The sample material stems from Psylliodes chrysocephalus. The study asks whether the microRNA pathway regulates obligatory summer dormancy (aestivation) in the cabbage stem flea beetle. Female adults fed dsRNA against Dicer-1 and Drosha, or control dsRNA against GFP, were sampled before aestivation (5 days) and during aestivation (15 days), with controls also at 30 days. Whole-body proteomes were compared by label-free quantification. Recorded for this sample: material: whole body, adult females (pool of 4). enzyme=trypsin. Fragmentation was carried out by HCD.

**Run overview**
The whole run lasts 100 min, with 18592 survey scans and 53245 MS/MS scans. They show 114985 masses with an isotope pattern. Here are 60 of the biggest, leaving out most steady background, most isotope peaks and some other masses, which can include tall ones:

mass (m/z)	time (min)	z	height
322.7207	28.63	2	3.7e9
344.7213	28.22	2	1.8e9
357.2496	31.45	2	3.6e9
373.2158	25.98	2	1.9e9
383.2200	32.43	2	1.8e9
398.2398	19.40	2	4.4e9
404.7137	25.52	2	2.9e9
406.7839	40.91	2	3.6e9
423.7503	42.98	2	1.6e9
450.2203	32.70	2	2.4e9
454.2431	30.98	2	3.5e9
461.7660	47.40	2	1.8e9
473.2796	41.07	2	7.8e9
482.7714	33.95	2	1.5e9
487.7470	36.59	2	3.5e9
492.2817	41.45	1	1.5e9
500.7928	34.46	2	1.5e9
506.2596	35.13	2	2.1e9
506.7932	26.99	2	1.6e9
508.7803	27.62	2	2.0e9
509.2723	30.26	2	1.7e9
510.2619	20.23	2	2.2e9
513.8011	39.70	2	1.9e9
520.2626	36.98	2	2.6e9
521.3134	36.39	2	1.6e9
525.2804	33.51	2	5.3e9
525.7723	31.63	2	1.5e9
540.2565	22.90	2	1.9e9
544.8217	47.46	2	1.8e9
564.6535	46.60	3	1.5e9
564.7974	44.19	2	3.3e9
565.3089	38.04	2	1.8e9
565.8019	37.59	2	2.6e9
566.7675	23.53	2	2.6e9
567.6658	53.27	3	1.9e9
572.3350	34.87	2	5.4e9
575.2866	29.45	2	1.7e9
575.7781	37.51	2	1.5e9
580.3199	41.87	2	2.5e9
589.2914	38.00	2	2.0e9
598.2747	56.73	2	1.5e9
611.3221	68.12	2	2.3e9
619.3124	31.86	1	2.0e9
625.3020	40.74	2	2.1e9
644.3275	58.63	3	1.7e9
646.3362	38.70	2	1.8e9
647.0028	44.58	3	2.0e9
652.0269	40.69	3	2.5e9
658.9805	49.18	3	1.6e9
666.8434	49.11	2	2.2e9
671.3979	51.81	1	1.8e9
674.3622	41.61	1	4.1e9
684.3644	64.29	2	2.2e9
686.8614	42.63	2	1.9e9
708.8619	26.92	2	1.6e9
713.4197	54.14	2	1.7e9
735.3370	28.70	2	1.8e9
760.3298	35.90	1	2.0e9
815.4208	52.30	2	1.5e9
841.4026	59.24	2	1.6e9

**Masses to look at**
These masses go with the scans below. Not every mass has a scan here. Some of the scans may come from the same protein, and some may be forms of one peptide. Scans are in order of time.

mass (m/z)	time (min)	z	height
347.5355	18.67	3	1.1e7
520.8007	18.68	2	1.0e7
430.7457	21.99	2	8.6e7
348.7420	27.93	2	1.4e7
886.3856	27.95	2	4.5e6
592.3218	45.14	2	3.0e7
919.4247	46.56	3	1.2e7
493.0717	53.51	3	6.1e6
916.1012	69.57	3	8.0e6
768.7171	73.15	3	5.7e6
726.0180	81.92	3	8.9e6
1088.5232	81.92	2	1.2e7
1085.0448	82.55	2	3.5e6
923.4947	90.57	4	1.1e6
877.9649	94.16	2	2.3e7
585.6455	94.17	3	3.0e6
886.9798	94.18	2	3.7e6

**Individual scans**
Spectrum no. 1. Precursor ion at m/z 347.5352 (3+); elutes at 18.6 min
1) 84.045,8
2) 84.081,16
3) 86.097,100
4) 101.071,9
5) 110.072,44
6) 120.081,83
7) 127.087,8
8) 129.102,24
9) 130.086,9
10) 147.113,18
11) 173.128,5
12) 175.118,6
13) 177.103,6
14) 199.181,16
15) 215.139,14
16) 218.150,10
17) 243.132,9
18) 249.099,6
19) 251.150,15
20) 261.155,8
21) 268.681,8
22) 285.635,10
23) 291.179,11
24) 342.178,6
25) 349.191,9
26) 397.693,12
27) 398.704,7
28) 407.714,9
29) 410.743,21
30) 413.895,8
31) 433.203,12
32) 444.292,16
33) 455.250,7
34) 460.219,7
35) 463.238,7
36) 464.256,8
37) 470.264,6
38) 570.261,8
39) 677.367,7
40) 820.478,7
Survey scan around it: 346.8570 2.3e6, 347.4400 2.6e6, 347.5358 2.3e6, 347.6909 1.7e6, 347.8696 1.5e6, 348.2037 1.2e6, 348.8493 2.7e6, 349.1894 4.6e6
Peptide matches:
1. LLHTVQMAK	high
Protein: Trehalase (PSYICH_LOCUS11942, A0A9P0D8G7)
Peak annotations: 147.113 = y1, 218.150 = y2, 349.191 = y3, 677.367 = y6, 407.714 = y7^2, 464.256 = y8^2, 129.102 = y1-18, 130.086 = y1-17, 460.219 = y4-17, 455.250 = y8-18^2, 199.181 = a2, 251.150 = int(LH), 84.045 = immonium Q-17, 84.081 = immonium K-17, 86.097 = immonium L/I, 101.071 = immonium Q, 110.072 = immonium H

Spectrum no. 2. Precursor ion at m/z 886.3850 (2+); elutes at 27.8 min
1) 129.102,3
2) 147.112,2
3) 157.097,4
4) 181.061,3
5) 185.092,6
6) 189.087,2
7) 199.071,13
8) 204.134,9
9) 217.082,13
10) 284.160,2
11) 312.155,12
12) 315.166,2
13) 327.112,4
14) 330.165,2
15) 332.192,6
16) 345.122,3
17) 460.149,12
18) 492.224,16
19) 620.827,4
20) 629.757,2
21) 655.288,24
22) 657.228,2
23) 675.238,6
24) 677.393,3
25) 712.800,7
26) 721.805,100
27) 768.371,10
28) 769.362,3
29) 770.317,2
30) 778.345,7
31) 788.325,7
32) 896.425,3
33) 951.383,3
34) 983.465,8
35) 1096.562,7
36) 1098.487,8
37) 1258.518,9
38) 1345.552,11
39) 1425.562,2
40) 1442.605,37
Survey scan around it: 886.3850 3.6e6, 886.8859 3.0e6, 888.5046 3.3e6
Peptide matches:
1. ESIPSC[Carbamidomethyl]DSQIYC[Carbamidomethyl]QGK	high
Protein: Trehalase (PSYICH_LOCUS11942, A0A9P0D8G7)
Peak annotations: 147.112 = y1, 204.134 = y2, 332.192 = y3, 492.224 = y4, 655.288 = y5, 768.371 = y6, 896.425 = y7, 983.465 = y8, 1098.487 = y9, 1258.518 = y10, 629.757 = y10^2, 1345.552 = y11, 1442.605 = y12, 721.805 = y12^2, 778.345 = y13^2, 217.082 = b2, 330.165 = b3, 129.102 = y1-18, 315.166 = y3-17, 712.800 = y12-18^2, 199.071 = b2-18, 312.155 = b3-18, 189.087 = a2, 157.097 = int(PS-28), 185.092 = int(PS), 327.112 = int(PSC[Carbamidomethyl]-18), 345.122 = int(PSC[Carbamidomethyl]), 460.149 = int(PSC[Carbamidomethyl]D), 675.238 = int(PSC[Carbamidomethyl]DSQ)

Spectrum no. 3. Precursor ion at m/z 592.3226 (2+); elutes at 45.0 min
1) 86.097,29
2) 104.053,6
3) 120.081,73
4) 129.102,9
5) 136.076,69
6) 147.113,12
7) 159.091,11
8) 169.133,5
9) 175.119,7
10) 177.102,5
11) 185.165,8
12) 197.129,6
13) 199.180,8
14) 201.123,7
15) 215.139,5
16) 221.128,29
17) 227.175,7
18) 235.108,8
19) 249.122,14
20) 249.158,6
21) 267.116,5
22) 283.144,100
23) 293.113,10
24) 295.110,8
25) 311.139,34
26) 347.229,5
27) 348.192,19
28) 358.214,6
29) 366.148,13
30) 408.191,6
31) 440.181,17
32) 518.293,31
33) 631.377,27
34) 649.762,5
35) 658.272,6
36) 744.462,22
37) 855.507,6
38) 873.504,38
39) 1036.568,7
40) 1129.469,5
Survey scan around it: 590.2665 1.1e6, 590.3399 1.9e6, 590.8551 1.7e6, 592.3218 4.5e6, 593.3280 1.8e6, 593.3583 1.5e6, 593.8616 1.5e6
Peptide matches:
1. FYELLGNTVK	high
Protein: Trehalase (PSYICH_LOCUS11942, A0A9P0D8G7)
Peak annotations: 147.113 = y1, 347.229 = y3, 518.293 = y5, 631.377 = y6, 744.462 = y7, 873.504 = y8, 1036.568 = y9, 311.139 = b2, 440.181 = b3, 129.102 = y1-18, 283.144 = a2, 199.180 = int(LL-28), 201.123 = int(TV), 227.175 = int(LL), 293.113 = int(YE), 86.097 = immonium L/I, 120.081 = immonium F, 136.076 = immonium Y

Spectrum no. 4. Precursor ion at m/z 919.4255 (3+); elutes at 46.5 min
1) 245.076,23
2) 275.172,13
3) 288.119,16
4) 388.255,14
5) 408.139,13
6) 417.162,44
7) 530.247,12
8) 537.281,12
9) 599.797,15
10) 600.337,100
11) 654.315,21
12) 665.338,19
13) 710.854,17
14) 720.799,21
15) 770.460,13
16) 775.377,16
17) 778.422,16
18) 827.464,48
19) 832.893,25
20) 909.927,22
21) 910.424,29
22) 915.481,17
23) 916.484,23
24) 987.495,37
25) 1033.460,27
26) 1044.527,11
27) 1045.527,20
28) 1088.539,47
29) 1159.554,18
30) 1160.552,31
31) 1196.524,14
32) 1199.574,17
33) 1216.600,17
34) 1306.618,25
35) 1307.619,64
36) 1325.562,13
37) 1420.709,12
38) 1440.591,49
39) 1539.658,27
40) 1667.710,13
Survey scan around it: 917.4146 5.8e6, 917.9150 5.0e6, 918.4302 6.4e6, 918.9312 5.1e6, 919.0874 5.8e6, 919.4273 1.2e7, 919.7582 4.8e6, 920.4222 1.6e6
Peptide matches:
1. SN[Deamidated]TPRPESYYEDVQTC[Carbamidomethyl]GGLPDIQK isolated at M+1	fairly high
Protein: Trehalase (PSYICH_LOCUS11942, A0A9P0D8G7)
Peak annotations: 275.172 = y2, 388.255 = y3, 600.337 = y5, 827.464 = y8, 987.495 = y9, 1088.539 = y10, 1216.600 = y11, 654.315 = b6, 1033.460 = b9, 1196.524 = b10, 1325.562 = b11, 1440.591 = b12, 720.799 = b12^2, 1539.658 = b13, 1667.710 = b14, 1199.574 = y11-17, 599.797 = y11-18^2, 245.076 = int(ED), 408.139 = int(YED)

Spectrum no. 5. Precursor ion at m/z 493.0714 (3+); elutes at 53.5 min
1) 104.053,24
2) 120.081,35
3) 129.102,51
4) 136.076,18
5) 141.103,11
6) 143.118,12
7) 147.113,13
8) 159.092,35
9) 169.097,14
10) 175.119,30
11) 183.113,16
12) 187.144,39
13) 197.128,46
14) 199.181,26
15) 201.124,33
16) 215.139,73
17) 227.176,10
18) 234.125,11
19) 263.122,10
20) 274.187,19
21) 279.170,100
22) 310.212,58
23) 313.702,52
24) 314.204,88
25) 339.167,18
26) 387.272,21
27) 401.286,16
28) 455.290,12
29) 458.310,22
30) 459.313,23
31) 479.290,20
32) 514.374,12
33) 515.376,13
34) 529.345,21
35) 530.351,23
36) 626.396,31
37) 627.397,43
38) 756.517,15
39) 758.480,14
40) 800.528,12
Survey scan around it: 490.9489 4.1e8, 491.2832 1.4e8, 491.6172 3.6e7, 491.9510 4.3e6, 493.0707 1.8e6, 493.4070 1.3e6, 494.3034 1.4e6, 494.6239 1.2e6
Peptide matches: not identified

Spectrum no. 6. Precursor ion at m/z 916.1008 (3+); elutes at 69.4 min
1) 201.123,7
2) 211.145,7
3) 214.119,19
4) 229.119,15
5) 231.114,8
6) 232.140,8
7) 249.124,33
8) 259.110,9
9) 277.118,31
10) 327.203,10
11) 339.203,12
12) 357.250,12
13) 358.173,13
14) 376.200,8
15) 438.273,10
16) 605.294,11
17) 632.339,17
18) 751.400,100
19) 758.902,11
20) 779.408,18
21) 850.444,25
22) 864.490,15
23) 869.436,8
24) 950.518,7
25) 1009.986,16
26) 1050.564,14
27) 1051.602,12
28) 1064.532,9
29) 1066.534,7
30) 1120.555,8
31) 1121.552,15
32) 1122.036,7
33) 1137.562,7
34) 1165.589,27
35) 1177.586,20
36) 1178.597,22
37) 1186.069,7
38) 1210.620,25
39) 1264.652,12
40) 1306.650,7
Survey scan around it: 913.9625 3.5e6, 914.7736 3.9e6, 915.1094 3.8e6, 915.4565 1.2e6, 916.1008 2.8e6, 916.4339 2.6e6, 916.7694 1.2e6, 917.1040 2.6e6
Peptide matches:
1. EFVENNFESSGELVDWIPTDYKK	high
Protein: Trehalase (PSYICH_LOCUS11942, A0A9P0D8G7)
Peak annotations: 438.273 = y3, 751.400 = y6, 376.200 = y6^2, 864.490 = y7, 1050.564 = y8, 1165.589 = y9, 1264.652 = y10, 869.436 = y15^2, 1064.532 = y18^2, 1121.552 = y19^2, 1186.069 = y20^2, 277.118 = b2, 259.110 = b2-18, 358.173 = b3-18, 249.124 = a2, 201.123 = int(VE-28), 211.145 = int(IP), 229.119 = int(VE), 605.294 = int(PTDYK)

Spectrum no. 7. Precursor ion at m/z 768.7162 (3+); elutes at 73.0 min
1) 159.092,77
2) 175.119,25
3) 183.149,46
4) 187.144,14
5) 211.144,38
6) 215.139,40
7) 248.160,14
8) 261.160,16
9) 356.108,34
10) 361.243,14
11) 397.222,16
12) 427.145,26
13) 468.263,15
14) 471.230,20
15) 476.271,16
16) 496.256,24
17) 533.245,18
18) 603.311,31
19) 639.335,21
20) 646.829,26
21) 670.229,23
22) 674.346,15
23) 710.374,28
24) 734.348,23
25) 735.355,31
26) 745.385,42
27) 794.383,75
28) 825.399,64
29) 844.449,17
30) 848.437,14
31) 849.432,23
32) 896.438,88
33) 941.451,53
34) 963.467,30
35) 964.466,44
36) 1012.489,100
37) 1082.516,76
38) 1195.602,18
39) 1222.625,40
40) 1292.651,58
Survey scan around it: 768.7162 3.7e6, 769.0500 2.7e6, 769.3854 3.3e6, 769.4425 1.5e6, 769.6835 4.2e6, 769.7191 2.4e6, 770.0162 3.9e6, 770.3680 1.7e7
Peptide matches:
1. KGFYPSNFAPLWADAYDLTK	high
Protein: Trehalase (PSYICH_LOCUS11942, A0A9P0D8G7)
Peak annotations: 248.160 = y2, 361.243 = y3, 476.271 = y4, 639.335 = y5, 710.374 = y6, 825.399 = y7, 896.438 = y8, 1082.516 = y9, 1195.602 = y10, 1292.651 = y11, 646.829 = y11^2, 496.256 = b4, 794.383 = b7, 941.451 = b8, 471.230 = b8^2, 1012.489 = b9, 1222.625 = b11, 533.245 = y9-17^2, 468.263 = a4, 183.149 = int(PL-28), 187.144 = int(LT-28), 211.144 = int(PL), 215.139 = int(LT), 397.222 = int(PLW), 159.092 = immonium W

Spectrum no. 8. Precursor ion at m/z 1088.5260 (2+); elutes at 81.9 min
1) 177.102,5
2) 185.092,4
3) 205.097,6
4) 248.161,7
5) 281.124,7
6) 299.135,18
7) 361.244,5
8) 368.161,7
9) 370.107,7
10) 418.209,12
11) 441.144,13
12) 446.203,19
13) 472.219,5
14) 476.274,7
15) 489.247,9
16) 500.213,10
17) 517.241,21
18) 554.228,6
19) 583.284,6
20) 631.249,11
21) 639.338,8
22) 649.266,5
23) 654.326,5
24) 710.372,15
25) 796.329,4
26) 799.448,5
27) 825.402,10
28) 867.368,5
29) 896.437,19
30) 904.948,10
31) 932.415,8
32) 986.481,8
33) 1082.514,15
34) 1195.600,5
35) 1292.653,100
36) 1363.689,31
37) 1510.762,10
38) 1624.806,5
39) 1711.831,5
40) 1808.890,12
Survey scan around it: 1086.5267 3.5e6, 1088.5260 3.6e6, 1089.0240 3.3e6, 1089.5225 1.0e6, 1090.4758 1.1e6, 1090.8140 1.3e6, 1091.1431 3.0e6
Relative to scan 7, the neutral mass is about 128.09 Da lighter. Shared peaks include scan 7's y4, y5, y6, y7, y8, y9, y10 and y11. Moved by the same mass: scan 7's b4 to 368.161 (b3 here).
Peptide matches:
1. GFYPSNFAPLWADAYDLTK	high
Protein: Trehalase (PSYICH_LOCUS11942, A0A9P0D8G7)
Peak annotations: 248.161 = y2, 361.244 = y3, 476.274 = y4, 639.338 = y5, 710.372 = y6, 825.402 = y7, 896.437 = y8, 1082.514 = y9, 1195.600 = y10, 1292.653 = y11, 1363.689 = y12, 1510.762 = y13, 1624.806 = y14, 1711.831 = y15, 1808.890 = y16, 904.948 = y16^2, 986.481 = y17^2, 205.097 = b2, 368.161 = b3, 649.266 = b6-17, 796.329 = b7-17, 867.368 = b8-17, 177.102 = a2, 185.092 = int(PS), 281.124 = int(PSN-18), 299.135 = int(PSN), 446.203 = int(PSNF), 517.241 = int(PSNFA), 583.284 = int(PLWAD), 654.326 = int(PLWADA)

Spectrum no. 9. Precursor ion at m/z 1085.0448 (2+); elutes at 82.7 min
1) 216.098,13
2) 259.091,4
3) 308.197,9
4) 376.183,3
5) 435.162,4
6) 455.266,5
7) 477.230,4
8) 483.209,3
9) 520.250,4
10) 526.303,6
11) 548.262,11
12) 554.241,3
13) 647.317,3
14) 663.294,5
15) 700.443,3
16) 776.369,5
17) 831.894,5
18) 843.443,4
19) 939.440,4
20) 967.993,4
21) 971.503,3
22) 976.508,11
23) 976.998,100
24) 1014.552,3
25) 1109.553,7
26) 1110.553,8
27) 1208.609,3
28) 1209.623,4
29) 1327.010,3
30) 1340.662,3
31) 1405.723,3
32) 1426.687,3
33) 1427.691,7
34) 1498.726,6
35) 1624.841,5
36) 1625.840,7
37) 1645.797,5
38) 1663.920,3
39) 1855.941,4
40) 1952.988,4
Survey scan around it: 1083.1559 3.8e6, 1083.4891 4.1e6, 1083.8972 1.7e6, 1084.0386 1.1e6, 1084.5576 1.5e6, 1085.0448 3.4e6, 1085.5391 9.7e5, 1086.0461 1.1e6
Peptide matches:
1. SQPPLFASMVGLYIDATNDK isolated at M+2	high
Protein: Trehalase (PSYICH_LOCUS11942, A0A9P0D8G7)
Peak annotations: 376.183 = y3, 477.230 = y4, 548.262 = y5, 663.294 = y6, 939.440 = y8, 1109.553 = y10, 1208.609 = y11, 1426.687 = y13, 216.098 = b2, 308.197 = int(PPL), 455.266 = int(PPLF), 526.303 = int(PPLFA), 647.317 = int(PLFASM), 1110.553 = y10 isotope, 1209.623 = y11 isotope, 1427.691 = y13 isotope

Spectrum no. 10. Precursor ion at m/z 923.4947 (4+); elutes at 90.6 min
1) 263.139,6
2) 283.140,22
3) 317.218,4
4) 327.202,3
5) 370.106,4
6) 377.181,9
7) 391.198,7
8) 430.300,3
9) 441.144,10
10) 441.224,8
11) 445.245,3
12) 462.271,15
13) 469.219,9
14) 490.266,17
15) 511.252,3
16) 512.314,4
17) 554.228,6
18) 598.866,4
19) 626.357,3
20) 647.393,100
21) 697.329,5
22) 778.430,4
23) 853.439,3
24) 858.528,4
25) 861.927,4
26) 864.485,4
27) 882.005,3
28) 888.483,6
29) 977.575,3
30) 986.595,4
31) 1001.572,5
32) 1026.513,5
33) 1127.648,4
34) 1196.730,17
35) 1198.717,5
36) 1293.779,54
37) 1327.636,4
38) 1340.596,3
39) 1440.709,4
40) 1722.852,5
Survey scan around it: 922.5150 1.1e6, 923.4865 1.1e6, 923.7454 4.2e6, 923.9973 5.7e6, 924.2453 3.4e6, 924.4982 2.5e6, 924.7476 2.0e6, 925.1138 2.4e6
Peptide matches:
1. YVGGIPTSLINSGQQWDLPNAWPPLQDTIVLGLK	fairly high
Protein: Trehalase (PSYICH_LOCUS11942, A0A9P0D8G7)
Peak annotations: 317.218 = y3, 430.300 = y4, 858.528 = y8, 986.595 = y9, 1196.730 = y11, 598.866 = y11^2, 1293.779 = y12, 647.393 = y12^2, 263.139 = b2, 377.181 = b4, 490.266 = b5, 888.483 = b9, 1001.572 = b10, 462.271 = a5, 283.140 = int(PNA), 327.202 = int(VGGI), 469.219 = int(PNAW)

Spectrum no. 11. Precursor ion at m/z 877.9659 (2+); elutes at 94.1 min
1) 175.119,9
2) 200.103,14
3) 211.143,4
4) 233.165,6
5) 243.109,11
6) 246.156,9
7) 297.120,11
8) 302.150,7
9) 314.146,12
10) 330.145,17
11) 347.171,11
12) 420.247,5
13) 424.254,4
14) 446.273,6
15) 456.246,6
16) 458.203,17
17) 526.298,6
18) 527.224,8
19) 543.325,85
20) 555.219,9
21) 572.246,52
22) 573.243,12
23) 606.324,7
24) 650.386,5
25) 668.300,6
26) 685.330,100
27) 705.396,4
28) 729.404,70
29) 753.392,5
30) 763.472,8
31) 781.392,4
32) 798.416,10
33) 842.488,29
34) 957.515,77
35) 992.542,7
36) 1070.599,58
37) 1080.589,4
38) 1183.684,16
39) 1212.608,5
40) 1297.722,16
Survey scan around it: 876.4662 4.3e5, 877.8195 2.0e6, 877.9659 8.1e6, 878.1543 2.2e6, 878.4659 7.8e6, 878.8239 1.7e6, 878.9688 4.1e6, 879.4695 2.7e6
Peptide matches:
1. [Gln->pyro-Glu]-QFAQNLIDIWPSLAR	high
Protein: Trehalase (PSYICH_LOCUS11942, A0A9P0D8G7)
Peak annotations: 175.119 = y1, 246.156 = y2, 446.273 = y4, 543.325 = y5, 729.404 = y6, 842.488 = y7, 957.515 = y8, 1070.599 = y9, 1183.684 = y10, 1297.722 = y11, 330.145 = b3, 458.203 = b4, 572.246 = b5, 685.330 = b6, 798.416 = b7, 1212.608 = b10, 526.298 = y5-17, 555.219 = b5-17, 668.300 = b6-17, 781.392 = b7-17, 302.150 = a3, 200.103 = int(AQ), 243.109 = int(QN), 314.146 = int(AQN), 347.171 = int(FAQ), 456.246 = int(NLID)
Likely co-fragmented peptide: FLPTGPLALLPLTSSMSSLVWATTK (3+, m/z 877.82): 420.247 = y4, 606.324 = y5, 705.396 = y6, 992.542 = y9

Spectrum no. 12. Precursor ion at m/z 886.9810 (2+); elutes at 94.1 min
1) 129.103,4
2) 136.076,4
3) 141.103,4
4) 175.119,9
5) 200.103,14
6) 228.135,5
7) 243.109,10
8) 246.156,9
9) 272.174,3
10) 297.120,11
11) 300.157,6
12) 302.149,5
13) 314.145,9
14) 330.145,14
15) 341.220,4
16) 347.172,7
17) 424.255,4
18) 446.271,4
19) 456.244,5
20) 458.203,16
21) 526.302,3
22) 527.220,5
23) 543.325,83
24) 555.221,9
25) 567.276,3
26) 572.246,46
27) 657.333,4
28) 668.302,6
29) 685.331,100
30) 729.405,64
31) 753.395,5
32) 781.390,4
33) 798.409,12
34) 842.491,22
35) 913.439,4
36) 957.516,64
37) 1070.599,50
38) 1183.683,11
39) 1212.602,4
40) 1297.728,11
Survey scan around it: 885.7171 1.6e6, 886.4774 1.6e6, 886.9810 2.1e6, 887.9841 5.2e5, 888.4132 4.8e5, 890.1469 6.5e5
Peptide matches:
1. QFAQNLIDIWPSLAR isolated at M+1	high
Protein: Trehalase (PSYICH_LOCUS11942, A0A9P0D8G7)
Peak annotations: 175.119 = y1, 246.156 = y2, 446.271 = y4, 543.325 = y5, 729.405 = y6, 842.491 = y7, 957.516 = y8, 1070.599 = y9, 1183.683 = y10, 1297.728 = y11, 347.172 = b3, 526.302 = y5-17, 330.145 = b3-17, 458.203 = b4-17, 572.246 = b5-17, 685.331 = b6-17, 798.409 = b7-17, 913.439 = b8-17, 1212.602 = b10-17, 200.103 = int(AQ), 228.135 = int(NL), 243.109 = int(QN), 314.145 = int(AQN), 341.220 = int(NLI), 456.244 = int(NLID)

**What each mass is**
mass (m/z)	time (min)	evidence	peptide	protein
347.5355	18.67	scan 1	LLHTVQMAK	Trehalase (A0A9P0D8G7)
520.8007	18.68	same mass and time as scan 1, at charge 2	LLHTVQMAK	Trehalase (A0A9P0D8G7)
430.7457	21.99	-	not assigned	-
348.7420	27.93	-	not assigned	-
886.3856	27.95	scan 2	ESIPSC[Carbamidomethyl]DSQIYC[Carbamidomethyl]QGK	Trehalase (A0A9P0D8G7)
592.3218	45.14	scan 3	FYELLGNTVK	Trehalase (A0A9P0D8G7)
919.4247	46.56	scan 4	SN[Deamidated]TPRPESYYEDVQTC[Carbamidomethyl]GGLPDIQK isolated at M+1	Trehalase (A0A9P0D8G7)
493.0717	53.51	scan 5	not assigned	-
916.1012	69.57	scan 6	EFVENNFESSGELVDWIPTDYKK	Trehalase (A0A9P0D8G7)
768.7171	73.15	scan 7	KGFYPSNFAPLWADAYDLTK	Trehalase (A0A9P0D8G7)
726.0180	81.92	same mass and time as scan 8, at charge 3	GFYPSNFAPLWADAYDLTK	Trehalase (A0A9P0D8G7)
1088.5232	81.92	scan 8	GFYPSNFAPLWADAYDLTK	Trehalase (A0A9P0D8G7)
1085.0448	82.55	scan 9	SQPPLFASMVGLYIDATNDK isolated at M+2	Trehalase (A0A9P0D8G7)
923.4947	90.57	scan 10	YVGGIPTSLINSGQQWDLPNAWPPLQDTIVLGLK	Trehalase (A0A9P0D8G7)
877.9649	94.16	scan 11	[Gln->pyro-Glu]-QFAQNLIDIWPSLAR	Trehalase (A0A9P0D8G7)
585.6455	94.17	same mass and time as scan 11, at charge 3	[Gln->pyro-Glu]-QFAQNLIDIWPSLAR	Trehalase (A0A9P0D8G7)
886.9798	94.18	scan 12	QFAQNLIDIWPSLAR isolated at M+1	Trehalase (A0A9P0D8G7)

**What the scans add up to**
- Scans 1, 2, 3, 4, 6, 7, 8, 9, 10, 11 and 12: 10 peptides of Trehalase (PSYICH_LOCUS11942, A0A9P0D8G7). These scans cover residues 21-44, 86-108, 123-137, 219-238, 279-302, 362-371, 410-429 and 449-482 of its 575 residues.